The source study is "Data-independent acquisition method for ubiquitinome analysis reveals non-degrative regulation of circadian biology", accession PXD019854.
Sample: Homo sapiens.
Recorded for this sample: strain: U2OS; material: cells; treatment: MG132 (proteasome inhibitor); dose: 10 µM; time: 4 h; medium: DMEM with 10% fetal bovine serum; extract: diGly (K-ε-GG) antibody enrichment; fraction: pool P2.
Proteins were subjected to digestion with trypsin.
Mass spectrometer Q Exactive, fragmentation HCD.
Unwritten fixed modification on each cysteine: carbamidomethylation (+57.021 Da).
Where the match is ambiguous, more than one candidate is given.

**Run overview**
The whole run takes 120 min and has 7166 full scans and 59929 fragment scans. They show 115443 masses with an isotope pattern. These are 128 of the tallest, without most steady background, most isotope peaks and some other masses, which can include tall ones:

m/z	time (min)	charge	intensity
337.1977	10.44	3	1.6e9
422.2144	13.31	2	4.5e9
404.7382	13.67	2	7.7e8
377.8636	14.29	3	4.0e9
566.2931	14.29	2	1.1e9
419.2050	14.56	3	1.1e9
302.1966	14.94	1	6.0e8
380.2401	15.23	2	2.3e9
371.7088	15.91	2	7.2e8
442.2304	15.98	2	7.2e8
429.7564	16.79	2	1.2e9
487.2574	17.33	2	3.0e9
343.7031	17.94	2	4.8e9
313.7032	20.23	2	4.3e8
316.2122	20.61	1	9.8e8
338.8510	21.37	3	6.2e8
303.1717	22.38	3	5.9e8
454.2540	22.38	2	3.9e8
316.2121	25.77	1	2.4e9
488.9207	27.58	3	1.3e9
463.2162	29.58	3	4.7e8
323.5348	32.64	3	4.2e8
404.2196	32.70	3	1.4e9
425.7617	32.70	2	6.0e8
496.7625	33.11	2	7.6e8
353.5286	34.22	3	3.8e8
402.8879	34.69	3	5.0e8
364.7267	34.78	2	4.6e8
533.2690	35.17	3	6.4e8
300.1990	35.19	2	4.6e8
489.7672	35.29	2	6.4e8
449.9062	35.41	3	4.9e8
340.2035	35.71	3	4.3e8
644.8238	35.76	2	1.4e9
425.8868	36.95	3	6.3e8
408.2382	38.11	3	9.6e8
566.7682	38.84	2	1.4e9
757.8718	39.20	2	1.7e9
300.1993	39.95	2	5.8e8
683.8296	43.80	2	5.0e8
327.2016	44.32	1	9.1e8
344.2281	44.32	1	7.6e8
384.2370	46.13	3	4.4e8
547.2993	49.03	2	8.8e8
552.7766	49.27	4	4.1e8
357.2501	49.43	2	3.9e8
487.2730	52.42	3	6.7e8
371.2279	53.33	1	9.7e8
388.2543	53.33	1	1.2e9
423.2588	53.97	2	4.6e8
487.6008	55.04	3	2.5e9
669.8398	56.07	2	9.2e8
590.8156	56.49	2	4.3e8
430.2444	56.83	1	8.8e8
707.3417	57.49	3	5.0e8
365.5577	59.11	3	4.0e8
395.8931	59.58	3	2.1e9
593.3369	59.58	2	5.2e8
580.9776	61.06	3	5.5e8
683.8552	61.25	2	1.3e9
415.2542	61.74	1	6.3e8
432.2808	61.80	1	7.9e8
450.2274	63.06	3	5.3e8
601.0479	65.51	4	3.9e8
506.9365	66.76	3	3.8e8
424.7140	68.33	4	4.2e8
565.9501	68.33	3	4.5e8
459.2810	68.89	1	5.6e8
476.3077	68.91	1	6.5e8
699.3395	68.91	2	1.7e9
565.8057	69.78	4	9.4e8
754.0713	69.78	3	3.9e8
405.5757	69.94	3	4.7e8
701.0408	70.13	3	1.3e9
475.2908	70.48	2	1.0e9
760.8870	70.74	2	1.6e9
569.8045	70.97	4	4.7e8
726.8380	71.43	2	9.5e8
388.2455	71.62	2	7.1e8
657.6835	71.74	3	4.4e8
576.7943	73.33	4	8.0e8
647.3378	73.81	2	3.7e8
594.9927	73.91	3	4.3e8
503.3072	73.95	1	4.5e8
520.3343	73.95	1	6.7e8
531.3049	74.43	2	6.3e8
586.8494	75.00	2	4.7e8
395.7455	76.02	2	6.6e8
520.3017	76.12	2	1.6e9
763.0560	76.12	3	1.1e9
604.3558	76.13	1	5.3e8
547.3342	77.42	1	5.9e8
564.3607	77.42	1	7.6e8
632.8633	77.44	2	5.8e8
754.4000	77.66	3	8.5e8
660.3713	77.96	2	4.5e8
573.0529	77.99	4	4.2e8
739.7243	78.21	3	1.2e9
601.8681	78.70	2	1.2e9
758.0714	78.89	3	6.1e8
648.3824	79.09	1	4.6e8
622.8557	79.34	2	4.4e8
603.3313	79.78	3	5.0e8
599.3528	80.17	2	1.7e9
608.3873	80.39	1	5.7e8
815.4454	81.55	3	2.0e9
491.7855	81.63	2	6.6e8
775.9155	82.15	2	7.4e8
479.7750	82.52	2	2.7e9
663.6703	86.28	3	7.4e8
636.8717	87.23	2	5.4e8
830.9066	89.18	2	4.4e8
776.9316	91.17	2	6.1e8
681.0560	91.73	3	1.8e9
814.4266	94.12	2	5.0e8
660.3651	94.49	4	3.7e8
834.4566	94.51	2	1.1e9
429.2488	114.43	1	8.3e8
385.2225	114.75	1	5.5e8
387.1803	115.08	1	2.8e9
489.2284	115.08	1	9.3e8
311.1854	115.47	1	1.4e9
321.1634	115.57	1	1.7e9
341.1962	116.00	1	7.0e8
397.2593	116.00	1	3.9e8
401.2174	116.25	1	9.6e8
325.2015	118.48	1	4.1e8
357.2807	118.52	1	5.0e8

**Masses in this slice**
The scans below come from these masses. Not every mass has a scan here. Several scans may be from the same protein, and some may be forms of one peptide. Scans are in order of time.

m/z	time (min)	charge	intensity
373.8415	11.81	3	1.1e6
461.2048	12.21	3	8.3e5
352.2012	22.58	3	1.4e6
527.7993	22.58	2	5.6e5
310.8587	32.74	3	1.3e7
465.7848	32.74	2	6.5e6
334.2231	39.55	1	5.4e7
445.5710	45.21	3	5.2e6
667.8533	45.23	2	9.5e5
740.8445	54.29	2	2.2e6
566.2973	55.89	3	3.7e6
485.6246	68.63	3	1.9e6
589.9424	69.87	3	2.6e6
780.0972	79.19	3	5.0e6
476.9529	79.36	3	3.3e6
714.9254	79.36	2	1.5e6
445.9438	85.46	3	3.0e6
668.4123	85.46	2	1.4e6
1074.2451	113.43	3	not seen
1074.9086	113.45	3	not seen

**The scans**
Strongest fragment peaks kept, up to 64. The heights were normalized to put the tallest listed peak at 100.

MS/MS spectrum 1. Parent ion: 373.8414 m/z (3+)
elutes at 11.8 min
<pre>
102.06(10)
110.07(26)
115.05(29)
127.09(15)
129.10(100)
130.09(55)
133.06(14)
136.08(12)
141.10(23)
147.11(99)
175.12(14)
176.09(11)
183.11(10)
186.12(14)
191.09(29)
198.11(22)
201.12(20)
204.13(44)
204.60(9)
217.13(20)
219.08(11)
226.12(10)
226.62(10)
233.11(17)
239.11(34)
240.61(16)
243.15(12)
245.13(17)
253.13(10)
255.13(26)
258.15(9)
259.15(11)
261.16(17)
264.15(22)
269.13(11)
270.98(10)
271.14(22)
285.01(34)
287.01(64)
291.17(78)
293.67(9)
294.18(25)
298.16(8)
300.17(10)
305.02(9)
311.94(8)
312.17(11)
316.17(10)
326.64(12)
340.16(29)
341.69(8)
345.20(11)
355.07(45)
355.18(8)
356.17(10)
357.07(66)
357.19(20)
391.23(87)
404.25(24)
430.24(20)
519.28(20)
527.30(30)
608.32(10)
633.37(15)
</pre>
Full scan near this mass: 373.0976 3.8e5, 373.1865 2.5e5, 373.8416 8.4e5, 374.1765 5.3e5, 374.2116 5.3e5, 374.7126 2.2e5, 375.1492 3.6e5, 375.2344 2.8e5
Ranking:
1. THTM(ox)GGDLSGK, probability 99%
Source protein: Kinesin-like protein KIF2C (KIF2C, Q99661)
Interpreted peaks: 110.07 imm. H; 129.10 y1-H2O; 130.09 y1-NH3; 147.11 y1; 186.12 y2-H2O; 204.13 y2; 239.11 b2; 258.15 internal-LSG; 291.17 y3; 312.17 a3; 340.16 b3; 404.25 y4; 519.28 y5

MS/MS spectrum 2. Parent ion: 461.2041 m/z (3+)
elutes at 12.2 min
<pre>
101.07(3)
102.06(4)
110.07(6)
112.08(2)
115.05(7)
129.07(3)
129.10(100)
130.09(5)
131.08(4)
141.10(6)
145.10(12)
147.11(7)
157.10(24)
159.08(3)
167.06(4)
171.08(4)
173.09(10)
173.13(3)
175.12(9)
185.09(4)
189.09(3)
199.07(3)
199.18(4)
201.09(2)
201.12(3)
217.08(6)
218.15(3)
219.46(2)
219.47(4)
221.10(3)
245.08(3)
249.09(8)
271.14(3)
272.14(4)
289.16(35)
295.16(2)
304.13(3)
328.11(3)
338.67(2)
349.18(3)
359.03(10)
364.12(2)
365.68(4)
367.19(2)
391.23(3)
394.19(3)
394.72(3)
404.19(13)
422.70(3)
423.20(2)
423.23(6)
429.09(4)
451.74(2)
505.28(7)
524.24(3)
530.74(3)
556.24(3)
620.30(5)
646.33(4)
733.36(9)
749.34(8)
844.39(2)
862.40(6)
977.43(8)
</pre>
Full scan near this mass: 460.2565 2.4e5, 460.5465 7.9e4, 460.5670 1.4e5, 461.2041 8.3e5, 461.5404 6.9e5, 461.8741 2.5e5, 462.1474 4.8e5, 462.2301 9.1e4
Ranking:
1. GVM(ox)TDESK(gg)DNR, probability 99%
Source protein: Dedicator of cytokinesis protein 2 (DOCK2, Q92608)
Interpreted peaks: 102.06 imm. E; 129.10 a2; 157.10 b2; 175.12 y1; 189.09 internal-TD-CO; 199.07 internal-TD-H2O; 217.08 internal-TD; 221.10 internal-M(ox)T-CO; 245.08 internal-DE; 249.09 internal-M(ox)T; 272.14 y2-NH3; 289.16 y2; 304.13 b3; 364.12 internal-M(ox)TD; 367.19 y5++; 404.19 y3; 422.70 y6-H2O++; 423.20 y6-NH3++; 530.74 y8-H2O++; 646.33 y4; 733.36 y5; 844.39 y6-H2O; 862.40 y6; 977.43 y7

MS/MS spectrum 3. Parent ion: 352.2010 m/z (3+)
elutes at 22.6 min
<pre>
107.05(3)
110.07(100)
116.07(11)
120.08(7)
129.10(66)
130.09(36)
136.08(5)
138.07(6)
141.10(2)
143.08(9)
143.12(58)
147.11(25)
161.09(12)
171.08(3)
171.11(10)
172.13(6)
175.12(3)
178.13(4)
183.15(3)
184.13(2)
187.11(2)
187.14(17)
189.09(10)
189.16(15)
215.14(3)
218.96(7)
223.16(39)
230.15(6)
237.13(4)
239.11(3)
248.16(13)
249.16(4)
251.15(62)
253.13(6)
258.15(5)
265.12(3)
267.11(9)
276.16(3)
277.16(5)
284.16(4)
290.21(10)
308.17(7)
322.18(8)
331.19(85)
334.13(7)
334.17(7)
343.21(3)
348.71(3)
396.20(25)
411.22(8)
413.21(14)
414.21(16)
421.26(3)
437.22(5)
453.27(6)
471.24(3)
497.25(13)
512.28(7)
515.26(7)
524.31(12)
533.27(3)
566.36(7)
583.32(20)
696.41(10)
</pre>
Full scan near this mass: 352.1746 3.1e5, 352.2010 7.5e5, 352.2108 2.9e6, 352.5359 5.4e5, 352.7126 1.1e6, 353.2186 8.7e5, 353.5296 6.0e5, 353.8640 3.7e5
Ranking:
1. AVSTIAVHEK, probability 99%
Source protein: Integrator complex assembly factor WDR73 (WDR73, Q6P4I2)
Interpreted peaks: 110.07 imm. H; 129.10 y1-H2O; 130.09 y1-NH3; 143.12 a2; 147.11 y1; 171.11 b2; 230.15 a3; 258.15 b3; 276.16 y2; 308.17 internal-AVH; 348.71 y6++; 413.21 y3; 421.26 internal-IAVH; 437.22 internal-AVHE; 512.28 y4; 583.32 y5; 696.41 y6

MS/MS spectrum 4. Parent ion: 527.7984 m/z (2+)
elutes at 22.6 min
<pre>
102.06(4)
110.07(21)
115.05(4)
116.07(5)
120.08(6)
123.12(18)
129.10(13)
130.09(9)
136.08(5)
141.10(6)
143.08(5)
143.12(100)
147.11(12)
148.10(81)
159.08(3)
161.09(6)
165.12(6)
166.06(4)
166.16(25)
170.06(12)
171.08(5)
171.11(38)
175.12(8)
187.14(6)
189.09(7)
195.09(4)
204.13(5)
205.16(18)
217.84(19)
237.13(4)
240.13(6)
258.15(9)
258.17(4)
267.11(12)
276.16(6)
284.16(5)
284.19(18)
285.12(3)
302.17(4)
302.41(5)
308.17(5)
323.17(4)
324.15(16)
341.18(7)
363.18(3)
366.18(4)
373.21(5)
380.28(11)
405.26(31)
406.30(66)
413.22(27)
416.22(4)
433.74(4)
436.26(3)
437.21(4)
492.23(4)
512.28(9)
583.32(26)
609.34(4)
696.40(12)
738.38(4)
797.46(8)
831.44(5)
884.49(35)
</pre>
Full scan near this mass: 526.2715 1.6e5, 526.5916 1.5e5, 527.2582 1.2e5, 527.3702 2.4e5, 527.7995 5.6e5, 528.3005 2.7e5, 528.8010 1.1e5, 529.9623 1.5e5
Same neutral mass as scan 3, at another charge and at about the same time. Recurring here: scan 3's b2, b3, y1, y2, y3, y4, y5 and y6.
Ranking:
1. AVSTIAVHEK, probability 99%
Source protein: Integrator complex assembly factor WDR73 (WDR73, Q6P4I2)
Interpreted peaks: 102.06 imm. E; 110.07 imm. H; 129.10 y1-H2O; 130.09 y1-NH3; 143.12 a2; 147.11 y1; 171.11 b2; 240.13 b3-H2O; 258.15 b3; 276.16 y2; 284.16 internal-STI-H2O; 302.17 internal-STI; 308.17 internal-AVH; 341.18 b4-H2O; 366.18 internal-VHE; 373.21 internal-STIA; 413.22 y3; 433.74 y8-H2O++; 437.21 internal-AVHE; 512.28 y4; 583.32 y5; 696.40 y6; 797.46 y7; 884.49 y8

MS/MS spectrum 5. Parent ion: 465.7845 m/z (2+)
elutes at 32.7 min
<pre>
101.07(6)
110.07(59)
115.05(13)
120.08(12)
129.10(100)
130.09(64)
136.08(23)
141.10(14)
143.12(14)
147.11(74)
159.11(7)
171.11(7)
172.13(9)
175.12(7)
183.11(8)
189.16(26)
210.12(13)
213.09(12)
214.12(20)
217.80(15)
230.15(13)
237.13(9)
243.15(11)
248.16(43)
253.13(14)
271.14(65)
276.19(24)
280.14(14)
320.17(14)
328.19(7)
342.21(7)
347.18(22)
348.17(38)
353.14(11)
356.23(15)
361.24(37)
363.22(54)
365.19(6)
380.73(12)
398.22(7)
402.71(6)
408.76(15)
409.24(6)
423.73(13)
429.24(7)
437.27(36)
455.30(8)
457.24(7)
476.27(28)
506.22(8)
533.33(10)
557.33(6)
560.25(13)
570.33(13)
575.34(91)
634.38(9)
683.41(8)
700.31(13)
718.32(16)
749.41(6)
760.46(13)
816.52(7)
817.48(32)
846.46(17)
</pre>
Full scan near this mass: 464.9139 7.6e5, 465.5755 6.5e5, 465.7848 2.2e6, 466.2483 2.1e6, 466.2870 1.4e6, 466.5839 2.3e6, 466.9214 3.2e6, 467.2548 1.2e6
Ranking:
1. LK(gg)VDLTK, probability 99%
Source protein: Kinesin-like protein KIF2C (KIF2C, Q99661)
Interpreted peaks: 129.10 y1-H2O; 130.09 y1-NH3; 147.11 y1; 230.15 y2-H2O; 248.16 y2; 328.19 internal-VDL; 356.23 b2; 361.24 y3; 409.24 y6++; 429.24 internal-VDLT; 455.30 b3; 457.24 internal-K(gg)VD; 476.27 y4; 557.33 y5-H2O; 570.33 b4; 575.34 y5; 683.41 b5; 817.48 y6

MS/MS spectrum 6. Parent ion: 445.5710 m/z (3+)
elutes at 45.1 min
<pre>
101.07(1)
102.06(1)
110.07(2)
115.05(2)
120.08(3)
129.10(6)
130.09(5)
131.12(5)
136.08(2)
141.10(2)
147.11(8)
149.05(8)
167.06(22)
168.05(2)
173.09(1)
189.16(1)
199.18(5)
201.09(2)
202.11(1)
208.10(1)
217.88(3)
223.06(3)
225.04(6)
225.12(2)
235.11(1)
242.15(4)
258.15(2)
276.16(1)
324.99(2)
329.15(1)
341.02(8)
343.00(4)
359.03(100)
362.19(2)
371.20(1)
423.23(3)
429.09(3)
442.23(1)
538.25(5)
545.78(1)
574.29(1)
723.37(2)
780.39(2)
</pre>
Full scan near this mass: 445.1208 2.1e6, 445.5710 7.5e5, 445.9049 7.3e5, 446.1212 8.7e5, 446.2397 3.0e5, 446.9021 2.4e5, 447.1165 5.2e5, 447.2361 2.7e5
Ranking:
1. LQEALK(gg)DFEK, probability 99%
Source protein: Serine/threonine-protein phosphatase 4 regulatory subunit 2 (PPP4R2, Q9NY27)
Interpreted peaks: 101.07 imm. Q; 102.06 imm. E; 120.08 imm. F; 129.10 y1-H2O; 130.09 y1-NH3; 147.11 y1; 225.12 b2-NH3; 242.15 b2; 258.15 y2-H2O; 276.16 y2; 371.20 b3; 423.23 y3; 442.23 b4; 538.25 y4; 780.39 y5

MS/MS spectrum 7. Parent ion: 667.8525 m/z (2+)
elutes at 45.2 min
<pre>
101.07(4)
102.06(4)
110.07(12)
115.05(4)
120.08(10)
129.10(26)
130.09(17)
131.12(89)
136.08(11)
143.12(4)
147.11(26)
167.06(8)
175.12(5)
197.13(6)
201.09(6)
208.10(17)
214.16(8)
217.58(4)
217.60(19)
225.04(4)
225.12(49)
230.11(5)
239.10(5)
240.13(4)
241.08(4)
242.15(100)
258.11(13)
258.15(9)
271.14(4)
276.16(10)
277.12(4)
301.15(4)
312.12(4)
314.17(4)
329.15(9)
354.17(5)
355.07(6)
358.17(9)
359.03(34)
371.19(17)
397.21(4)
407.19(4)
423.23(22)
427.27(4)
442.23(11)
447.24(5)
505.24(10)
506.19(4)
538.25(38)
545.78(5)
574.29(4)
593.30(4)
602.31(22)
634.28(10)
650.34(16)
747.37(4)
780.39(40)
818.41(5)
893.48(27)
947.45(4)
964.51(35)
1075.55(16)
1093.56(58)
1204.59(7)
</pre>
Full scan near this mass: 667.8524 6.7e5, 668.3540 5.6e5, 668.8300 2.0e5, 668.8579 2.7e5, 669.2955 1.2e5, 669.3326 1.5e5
The same neutral mass as scan 6, at another charge and at about the same time. Recurring here: scan 6's b2, b3, b4, y1, y2, y3, y4 and y5.
Ranking:
1. LQEALK(gg)DFEK, probability 99%
Source protein: Serine/threonine-protein phosphatase 4 regulatory subunit 2 (PPP4R2, Q9NY27)
Interpreted peaks: 101.07 imm. Q; 102.06 imm. E; 120.08 imm. F; 129.10 y1-H2O; 130.09 y1-NH3; 147.11 y1; 201.09 internal-EA; 214.16 a2; 225.12 b2-NH3; 230.11 internal-QE-CO; 242.15 b2; 258.11 internal-QE; 258.15 y2-H2O; 276.16 y2; 277.12 internal-FE; 314.17 internal-EAL; 329.15 internal-QEA; 354.17 b3-NH3; 358.17 internal-K(gg)D; 371.19 b3; 423.23 y3; 427.27 internal-ALK(gg); 442.23 b4; 447.24 y6++; 505.24 internal-K(gg)DF; 538.25 y4; 602.31 y9-H2O++; 634.28 internal-K(gg)DFE; 780.39 y5; 893.48 y6; 964.51 y7; 1075.55 y8-H2O; 1093.56 y8; 1204.59 y9-NH3

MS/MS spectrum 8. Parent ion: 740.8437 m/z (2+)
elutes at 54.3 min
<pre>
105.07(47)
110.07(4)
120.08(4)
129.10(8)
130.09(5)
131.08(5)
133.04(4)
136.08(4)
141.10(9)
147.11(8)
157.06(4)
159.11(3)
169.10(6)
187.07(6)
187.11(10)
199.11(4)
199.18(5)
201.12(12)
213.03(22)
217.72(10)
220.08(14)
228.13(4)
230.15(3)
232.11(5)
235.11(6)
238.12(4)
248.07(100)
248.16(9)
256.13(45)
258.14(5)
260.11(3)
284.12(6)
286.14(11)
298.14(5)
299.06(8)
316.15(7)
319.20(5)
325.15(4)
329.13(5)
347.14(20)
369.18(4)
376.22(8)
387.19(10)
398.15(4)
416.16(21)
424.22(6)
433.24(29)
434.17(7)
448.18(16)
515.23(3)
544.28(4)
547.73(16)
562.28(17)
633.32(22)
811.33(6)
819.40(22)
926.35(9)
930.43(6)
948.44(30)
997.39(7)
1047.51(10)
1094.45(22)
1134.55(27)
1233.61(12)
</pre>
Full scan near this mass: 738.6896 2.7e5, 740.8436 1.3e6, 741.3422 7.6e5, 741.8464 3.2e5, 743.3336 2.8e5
Ranking:
1. SCVSVEWAEGGATK, probability 99%
Source protein: Kinesin-like protein KIF2C (KIF2C, Q99661)
Interpreted peaks: 129.10 y1-H2O; 130.09 y1-NH3; 133.04 imm. C(cam); 147.11 y1; 159.11 internal-VS-CO; 169.10 internal-VS-H2O; 187.07 internal-EG; 187.11 internal-VS; 220.08 a2; 230.15 y2-H2O; 232.11 internal-CV-CO; 248.07 b2; 248.16 y2; 260.11 internal-CV; 298.14 internal-SVE-H2O; 316.15 internal-SVE; 319.20 y3; 329.13 b3-H2O; 347.14 b3; 376.22 y4; 416.16 b4-H2O; 433.24 y5; 434.17 b4; 515.23 b5-H2O; 544.28 y6-H2O; 562.28 y6; 633.32 y7; 819.40 y8; 930.43 y9-H2O; 948.44 y9; 1047.51 y10; 1134.55 y11; 1233.61 y12

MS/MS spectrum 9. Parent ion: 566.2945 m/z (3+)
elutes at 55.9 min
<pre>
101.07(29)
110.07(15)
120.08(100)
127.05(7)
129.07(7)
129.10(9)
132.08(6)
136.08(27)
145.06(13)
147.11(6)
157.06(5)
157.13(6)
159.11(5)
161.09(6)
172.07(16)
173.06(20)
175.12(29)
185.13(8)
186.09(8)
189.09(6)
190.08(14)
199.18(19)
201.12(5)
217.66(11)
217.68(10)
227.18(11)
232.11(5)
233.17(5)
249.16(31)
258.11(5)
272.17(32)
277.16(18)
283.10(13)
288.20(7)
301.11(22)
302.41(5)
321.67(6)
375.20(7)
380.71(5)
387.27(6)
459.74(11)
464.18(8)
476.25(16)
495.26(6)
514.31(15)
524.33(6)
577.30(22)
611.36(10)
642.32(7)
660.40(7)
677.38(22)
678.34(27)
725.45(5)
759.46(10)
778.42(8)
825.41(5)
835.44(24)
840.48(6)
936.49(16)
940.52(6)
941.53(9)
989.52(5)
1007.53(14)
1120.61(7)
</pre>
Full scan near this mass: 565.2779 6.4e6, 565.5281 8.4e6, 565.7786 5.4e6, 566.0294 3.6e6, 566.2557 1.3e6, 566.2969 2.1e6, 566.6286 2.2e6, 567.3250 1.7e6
Ranking:
1. DGQYILATGTYK(gg)PR, probability 99%
Source protein: Nucleolar protein 10 (NOL10, Q9BSC4)
Interpreted peaks: 101.07 imm. Q; 136.08 imm. Y; 145.06 a2; 173.06 b2; 175.12 y1; 272.17 y2; 283.10 b3-H2O; 301.11 b3; 380.71 y5-H2O++; 459.74 y7-H2O++; 464.18 b4; 495.26 y8-H2O++; 514.31 y3; 677.38 y4; 778.42 y5; 835.44 y6; 936.49 y7; 989.52 y8-H2O; 1007.53 y8; 1120.61 y9

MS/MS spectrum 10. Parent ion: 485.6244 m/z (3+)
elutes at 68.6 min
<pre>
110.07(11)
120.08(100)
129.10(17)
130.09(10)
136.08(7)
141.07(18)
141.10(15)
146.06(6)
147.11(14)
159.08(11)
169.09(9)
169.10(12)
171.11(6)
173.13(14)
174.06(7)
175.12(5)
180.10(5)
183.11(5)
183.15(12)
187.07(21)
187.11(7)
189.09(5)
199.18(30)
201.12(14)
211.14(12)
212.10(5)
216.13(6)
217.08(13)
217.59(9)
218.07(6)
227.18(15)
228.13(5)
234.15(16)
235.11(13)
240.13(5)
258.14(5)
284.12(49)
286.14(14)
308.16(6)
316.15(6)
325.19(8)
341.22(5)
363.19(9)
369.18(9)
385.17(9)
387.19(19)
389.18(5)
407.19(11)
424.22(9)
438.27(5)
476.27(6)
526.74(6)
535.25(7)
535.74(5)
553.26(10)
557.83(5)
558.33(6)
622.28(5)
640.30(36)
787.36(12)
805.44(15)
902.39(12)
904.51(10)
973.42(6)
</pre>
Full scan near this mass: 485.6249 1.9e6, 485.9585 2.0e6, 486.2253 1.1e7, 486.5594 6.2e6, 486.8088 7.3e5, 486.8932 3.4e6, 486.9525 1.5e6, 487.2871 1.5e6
Ranking:
1. LLNPLVSK(gg)ISEK, probability 99%
Source protein: Nucleolar protein 10 (NOL10, Q9BSC4)
Interpreted peaks: 129.10 y1-H2O; 130.09 y1-NH3; 147.11 y1; 199.18 a2; 227.18 b2; 258.14 y2-H2O; 341.22 b3; 363.19 y3; 438.27 b4; 476.27 y4; 557.83 y9++; 558.33 y9++ M+1; 805.44 y6; 904.51 y7

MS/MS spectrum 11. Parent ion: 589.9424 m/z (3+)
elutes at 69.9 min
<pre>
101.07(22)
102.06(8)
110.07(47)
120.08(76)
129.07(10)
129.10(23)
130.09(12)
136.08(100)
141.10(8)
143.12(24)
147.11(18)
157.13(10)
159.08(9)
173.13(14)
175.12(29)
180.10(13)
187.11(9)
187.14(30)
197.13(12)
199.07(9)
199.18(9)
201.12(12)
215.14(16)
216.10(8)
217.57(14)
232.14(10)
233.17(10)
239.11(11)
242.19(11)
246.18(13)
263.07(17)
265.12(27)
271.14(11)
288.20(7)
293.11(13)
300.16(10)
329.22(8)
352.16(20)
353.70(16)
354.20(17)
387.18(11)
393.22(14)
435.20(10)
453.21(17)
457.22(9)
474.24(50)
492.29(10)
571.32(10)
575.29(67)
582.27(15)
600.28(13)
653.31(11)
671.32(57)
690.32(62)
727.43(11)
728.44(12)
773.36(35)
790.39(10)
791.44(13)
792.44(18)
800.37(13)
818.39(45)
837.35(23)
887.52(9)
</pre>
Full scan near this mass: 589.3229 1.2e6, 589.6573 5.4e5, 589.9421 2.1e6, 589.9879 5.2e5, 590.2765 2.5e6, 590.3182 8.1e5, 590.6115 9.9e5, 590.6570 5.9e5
Ranking:
1. DVHTFAFIM(ox)DTGNQR, probability 99%
Source protein: Amyloid beta precursor protein binding family B member 2 (APBB2, Q92870)
Interpreted peaks: 101.07 imm. Q; 110.07 imm. H; 120.08 imm. F; 159.08 internal-TG; 175.12 y1; 187.11 a2; 239.11 internal-HT; 263.07 internal-M(ox)D; 352.16 b3; 435.20 b4-H2O; 453.21 b4; 457.22 y4-NH3; 474.24 y4; 575.29 y5; 582.27 b5-H2O; 600.28 b5; 653.31 b6-H2O; 671.32 b6; 690.32 y6; 773.36 y7-CH4SO; 790.39 a7; 800.37 b7-H2O; 818.39 b7; 837.35 y7

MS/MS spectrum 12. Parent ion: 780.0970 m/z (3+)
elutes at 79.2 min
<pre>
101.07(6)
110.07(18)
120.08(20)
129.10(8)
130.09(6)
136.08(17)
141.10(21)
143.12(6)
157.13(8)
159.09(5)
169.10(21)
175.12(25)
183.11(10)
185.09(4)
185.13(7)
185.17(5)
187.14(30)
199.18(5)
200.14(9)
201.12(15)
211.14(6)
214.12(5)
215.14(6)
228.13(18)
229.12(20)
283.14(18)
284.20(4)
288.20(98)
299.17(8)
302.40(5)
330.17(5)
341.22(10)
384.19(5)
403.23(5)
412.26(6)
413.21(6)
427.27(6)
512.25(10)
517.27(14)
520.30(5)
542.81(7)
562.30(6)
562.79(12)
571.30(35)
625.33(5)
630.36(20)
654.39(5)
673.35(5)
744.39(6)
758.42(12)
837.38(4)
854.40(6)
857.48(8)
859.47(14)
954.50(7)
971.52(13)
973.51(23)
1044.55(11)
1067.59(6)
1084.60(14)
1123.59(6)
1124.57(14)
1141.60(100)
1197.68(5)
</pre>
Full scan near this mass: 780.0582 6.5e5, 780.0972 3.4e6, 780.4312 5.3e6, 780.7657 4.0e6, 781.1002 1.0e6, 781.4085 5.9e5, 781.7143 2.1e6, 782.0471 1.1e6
Ranking:
1. LDTTK(gg)ALNLLPANTQINDIR, probability 99%
Source protein: Vam6/Vps39-like protein (VPS39, Q96JC1)
Interpreted peaks: 101.07 imm. Q; 141.10 internal-PA-CO; 157.13 internal-AL-CO; 169.10 internal-PA; 175.12 y1; 185.13 internal-AL; 200.14 internal-LN-CO; 201.12 a2; 211.14 internal-LP; 228.13 internal-LN; 229.12 b2; 283.14 internal-PAN; 288.20 y2; 299.17 internal-ALN; 330.17 b3; 341.22 internal-LNL; 384.19 internal-PANT; 403.23 y3; 412.26 internal-ALNL; 413.21 b4-H2O; 427.27 internal-K(gg)AL; 512.25 internal-PANTQ; 517.27 y4; 542.81 b9++; 562.30 y10-H2O++; 562.79 y10-NH3++; 571.30 y10++; 625.33 internal-PANTQI; 630.36 y5; 673.35 b5; 744.39 b6; 758.42 y6; 857.48 b7; 859.47 y7; 971.52 b8; 973.51 y8; 1044.55 y9; 1084.60 b9; 1123.59 y10-H2O; 1124.57 y10-NH3; 1141.60 y10; 1197.68 b10

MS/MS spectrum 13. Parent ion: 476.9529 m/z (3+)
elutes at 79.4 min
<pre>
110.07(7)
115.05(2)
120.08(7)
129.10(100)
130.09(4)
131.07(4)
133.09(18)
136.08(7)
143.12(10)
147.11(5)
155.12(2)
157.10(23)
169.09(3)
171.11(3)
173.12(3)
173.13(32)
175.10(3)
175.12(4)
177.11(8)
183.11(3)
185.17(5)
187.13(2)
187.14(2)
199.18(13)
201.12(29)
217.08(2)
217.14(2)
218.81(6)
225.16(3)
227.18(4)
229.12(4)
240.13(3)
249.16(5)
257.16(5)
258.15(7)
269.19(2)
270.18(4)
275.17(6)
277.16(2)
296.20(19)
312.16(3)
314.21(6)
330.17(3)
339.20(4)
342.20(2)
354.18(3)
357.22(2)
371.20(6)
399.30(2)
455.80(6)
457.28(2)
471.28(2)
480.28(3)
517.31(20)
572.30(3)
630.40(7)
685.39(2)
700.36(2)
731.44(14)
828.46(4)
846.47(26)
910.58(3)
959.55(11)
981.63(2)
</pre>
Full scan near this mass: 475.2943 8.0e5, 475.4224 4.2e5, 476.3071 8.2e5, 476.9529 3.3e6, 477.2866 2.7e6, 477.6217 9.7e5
Ranking:
1. GVLSLIDTLK(gg)QK, probability 99%
Source protein: Amyloid beta precursor protein binding family B member 2 (APBB2, Q92870)
Interpreted peaks: 129.10 a2; 130.09 y1-NH3; 147.11 y1; 157.10 b2; 173.13 internal-LS-CO; 183.11 internal-LS-H2O; 199.18 internal-LI-CO; 201.12 internal-LS; 217.08 internal-DT; 227.18 internal-LI; 229.12 internal-ID; 257.16 y2-H2O; 258.15 y2-NH3; 270.18 b3; 275.17 y2; 296.20 internal-LSL-H2O; 312.16 internal-IDT-H2O; 314.21 internal-LSL; 330.17 internal-IDT; 339.20 b4-H2O; 342.20 internal-LID; 357.22 b4; 371.20 internal-K(gg)Q; 457.28 internal-TLK(gg); 471.28 p-NH3+++; 480.28 y7++; 517.31 y3; 572.30 internal-DTLK(gg); 630.40 y4; 731.44 y5; 828.46 y6-H2O; 846.47 y6; 959.55 y7

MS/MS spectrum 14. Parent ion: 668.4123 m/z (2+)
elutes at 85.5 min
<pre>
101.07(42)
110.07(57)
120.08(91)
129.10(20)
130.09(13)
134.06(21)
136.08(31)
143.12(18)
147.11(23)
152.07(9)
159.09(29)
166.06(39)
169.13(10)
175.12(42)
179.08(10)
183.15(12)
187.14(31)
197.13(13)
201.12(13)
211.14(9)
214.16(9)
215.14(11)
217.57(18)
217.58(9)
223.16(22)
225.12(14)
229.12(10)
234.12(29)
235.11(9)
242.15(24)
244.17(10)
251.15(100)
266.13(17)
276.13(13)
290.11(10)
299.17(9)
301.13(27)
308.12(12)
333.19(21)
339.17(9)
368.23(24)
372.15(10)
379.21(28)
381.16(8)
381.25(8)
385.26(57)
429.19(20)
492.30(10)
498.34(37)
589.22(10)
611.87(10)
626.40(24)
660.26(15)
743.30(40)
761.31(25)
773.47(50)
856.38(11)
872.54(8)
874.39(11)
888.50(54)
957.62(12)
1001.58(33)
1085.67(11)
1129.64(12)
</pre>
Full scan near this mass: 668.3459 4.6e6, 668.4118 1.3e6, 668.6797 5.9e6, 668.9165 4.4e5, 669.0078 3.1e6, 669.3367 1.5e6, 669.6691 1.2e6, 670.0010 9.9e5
Ranking:
1. LHQLLALTLWK, probability 99%
Source protein: Golgi to ER traffic protein 4 homolog (GET4, Q7L5D6)
Interpreted peaks: 101.07 imm. Q; 110.07 imm. H; 129.10 y1-H2O; 130.09 y1-NH3; 147.11 y1; 159.09 imm. W; 223.16 a2; 251.15 b2; 333.19 y2; 379.21 b3; 492.30 b4; 611.87 y10++; 872.54 b8-H2O; 957.62 y8; 1085.67 y9
Probably mixed in: YHQCATIQLDFQLPIR (3+, m/z 668.35): 175.12 y1; 301.13 b2; 385.26 y3; 429.19 b3; 498.34 y4; 589.22 b4; 626.40 y5; 660.26 b5; 761.31 b6; 773.47 y6; 874.39 b7; 888.50 y7; 1001.58 y8; 1129.64 y9

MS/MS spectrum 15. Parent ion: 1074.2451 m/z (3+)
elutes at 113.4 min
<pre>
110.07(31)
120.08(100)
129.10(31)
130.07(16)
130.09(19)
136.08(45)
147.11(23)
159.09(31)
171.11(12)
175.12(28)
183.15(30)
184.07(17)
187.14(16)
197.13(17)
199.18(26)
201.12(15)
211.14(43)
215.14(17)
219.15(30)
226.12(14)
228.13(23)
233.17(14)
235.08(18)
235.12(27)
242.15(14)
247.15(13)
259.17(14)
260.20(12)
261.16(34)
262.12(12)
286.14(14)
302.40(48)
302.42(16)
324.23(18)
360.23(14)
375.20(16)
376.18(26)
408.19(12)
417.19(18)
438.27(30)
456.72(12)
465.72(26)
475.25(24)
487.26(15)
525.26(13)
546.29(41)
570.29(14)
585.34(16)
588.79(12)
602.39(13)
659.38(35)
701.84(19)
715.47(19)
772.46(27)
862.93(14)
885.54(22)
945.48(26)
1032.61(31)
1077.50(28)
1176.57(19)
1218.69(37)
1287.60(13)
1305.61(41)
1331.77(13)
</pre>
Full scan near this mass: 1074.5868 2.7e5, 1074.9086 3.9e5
Ranking:
1. HPSIEDGPPFVEPLLNFIWFLLLAVDGGK, probability 99%
Source protein: Golgi to ER traffic protein 4 homolog (GET4, Q7L5D6)
Interpreted peaks: 110.07 imm. H; 120.08 imm. F; 129.10 y1-H2O; 130.09 y1-NH3; 147.11 y1; 159.09 imm. W; 171.11 internal-AV; 183.15 internal-PL-CO; 201.12 internal-SI; 211.14 internal-PL; 219.15 internal-FV-CO; 228.13 internal-LN; 235.12 b2; 247.15 internal-FV; 261.16 y3; 262.12 internal-NF; 286.14 internal-AVD; 324.23 internal-PLL; 375.20 internal-LNF; 376.18 y4; 408.19 b8-H2O++; 417.19 b8++; 438.27 internal-PLLN; 456.72 b9-H2O++; 465.72 b9++; 475.25 y5; 546.29 y6; 570.29 internal-PPFVE; 585.34 internal-PLLNF; 588.79 b11++; 659.38 y7; 701.84 b13++; 772.46 y8; 862.93 b16-H2O++; 885.54 y9; 945.48 b17++; 1032.61 y10; 1077.50 b10; 1176.57 b11; 1218.69 y11; 1287.60 b12-H2O; 1305.61 b12; 1331.77 y12

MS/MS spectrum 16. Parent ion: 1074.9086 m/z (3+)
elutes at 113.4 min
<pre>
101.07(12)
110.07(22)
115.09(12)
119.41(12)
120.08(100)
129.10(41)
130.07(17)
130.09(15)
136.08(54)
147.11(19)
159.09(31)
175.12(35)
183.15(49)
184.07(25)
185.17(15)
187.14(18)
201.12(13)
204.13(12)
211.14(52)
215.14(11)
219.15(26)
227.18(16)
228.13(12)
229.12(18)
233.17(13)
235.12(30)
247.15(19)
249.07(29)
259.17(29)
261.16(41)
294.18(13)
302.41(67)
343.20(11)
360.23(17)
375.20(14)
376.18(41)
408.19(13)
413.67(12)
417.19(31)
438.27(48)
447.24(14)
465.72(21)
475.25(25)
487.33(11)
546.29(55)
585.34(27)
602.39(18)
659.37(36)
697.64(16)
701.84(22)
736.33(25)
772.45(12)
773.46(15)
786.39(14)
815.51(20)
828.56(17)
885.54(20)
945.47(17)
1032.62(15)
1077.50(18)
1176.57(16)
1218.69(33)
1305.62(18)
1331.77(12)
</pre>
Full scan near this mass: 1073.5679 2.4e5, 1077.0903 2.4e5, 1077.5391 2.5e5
Ranking:
1. HPSIEDGPPFVEPLLNFIWFLLLAVDGGK picked at isotope +2, probability 95%
2. HPSIEDGPPFVEPLLN(deam)FIWFLLLAVDGGK picked at isotope +1, probability 5%
A deamidated peptide is hard to tell from a heavier isotope of the unmodified one.
Source protein: Golgi to ER traffic protein 4 homolog (GET4, Q7L5D6)
Interpreted peaks under the best match: 110.07 imm. H; 120.08 imm. F; 129.10 y1-H2O; 130.09 y1-NH3; 147.11 y1; 159.09 imm. W; 183.15 internal-PL-CO; 201.12 internal-SI; 204.13 y2; 211.14 internal-PL; 219.15 internal-FV-CO; 227.18 internal-LL; 228.13 internal-LN; 229.12 internal-VE; 235.12 b2; 247.15 internal-FV; 261.16 y3; 375.20 internal-LNF; 376.18 y4; 408.19 b8-H2O++; 417.19 b8++; 438.27 internal-PLLN; 447.24 internal-FIW; 465.72 b9++; 475.25 y5; 487.33 internal-FLLL; 546.29 y6; 585.34 internal-PLLNF; 659.37 y7; 701.84 b13++; 736.33 b7; 772.45 y8; 773.46 y8 M+1; 885.54 y9; 945.47 b17++; 1032.62 y10; 1077.50 b10; 1176.57 b11; 1218.69 y11; 1305.62 b12; 1331.77 y12

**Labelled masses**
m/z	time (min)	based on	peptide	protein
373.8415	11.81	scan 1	THTM(ox)GGDLSGK	KIF2C
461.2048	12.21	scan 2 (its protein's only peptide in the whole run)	GVM(ox)TDESK(gg)DNR	DOCK2 (rests on one peptide)
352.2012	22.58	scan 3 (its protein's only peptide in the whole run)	AVSTIAVHEK	WDR73 (rests on one peptide)
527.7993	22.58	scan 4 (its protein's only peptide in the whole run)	AVSTIAVHEK	WDR73 (rests on one peptide)
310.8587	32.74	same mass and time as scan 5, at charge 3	LK(gg)VDLTK	KIF2C
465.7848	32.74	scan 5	LK(gg)VDLTK	KIF2C
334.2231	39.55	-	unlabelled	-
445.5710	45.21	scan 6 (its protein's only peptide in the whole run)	LQEALK(gg)DFEK	PPP4R2 (rests on one peptide)
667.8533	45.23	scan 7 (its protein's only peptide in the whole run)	LQEALK(gg)DFEK	PPP4R2 (rests on one peptide)
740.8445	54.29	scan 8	SCVSVEWAEGGATK	KIF2C
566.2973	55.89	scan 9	DGQYILATGTYK(gg)PR	NOL10
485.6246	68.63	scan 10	LLNPLVSK(gg)ISEK	NOL10
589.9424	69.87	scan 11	DVHTFAFIM(ox)DTGNQR	APBB2
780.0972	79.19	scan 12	LDTTK(gg)ALNLLPANTQINDIR	VPS39
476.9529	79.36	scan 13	GVLSLIDTLK(gg)QK	APBB2
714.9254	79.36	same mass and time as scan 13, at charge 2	GVLSLIDTLK(gg)QK	APBB2
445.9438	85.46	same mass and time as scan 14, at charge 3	LHQLLALTLWK	GET4
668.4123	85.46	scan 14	LHQLLALTLWK	GET4
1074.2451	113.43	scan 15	HPSIEDGPPFVEPLLNFIWFLLLAVDGGK	GET4
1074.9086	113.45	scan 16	HPSIEDGPPFVEPLLNFIWFLLLAVDGGK picked at isotope +2	GET4

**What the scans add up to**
- Scans 1, 5 and 8: 3 peptides of Kinesin-like protein KIF2C (KIF2C, Q99661). These scans cover residues 39-52, 296-302 and 355-365 of its 725 residues.
- Scans 9 and 10: 2 peptides of Nucleolar protein 10 (NOL10, Q9BSC4). These scans cover residues 63-76 and 505-516 of its 688 residues.
- Scans 11 and 13: 2 peptides of Amyloid beta precursor protein binding family B member 2 (APBB2, Q92870). These scans cover residues 665-679 and 740-751 of its 758 residues.
- Scans 14, 15 and 16: 2 peptides of Golgi to ER traffic protein 4 homolog (GET4, Q7L5D6). These scans cover residues 145-155 and 223-251 of its 327 residues.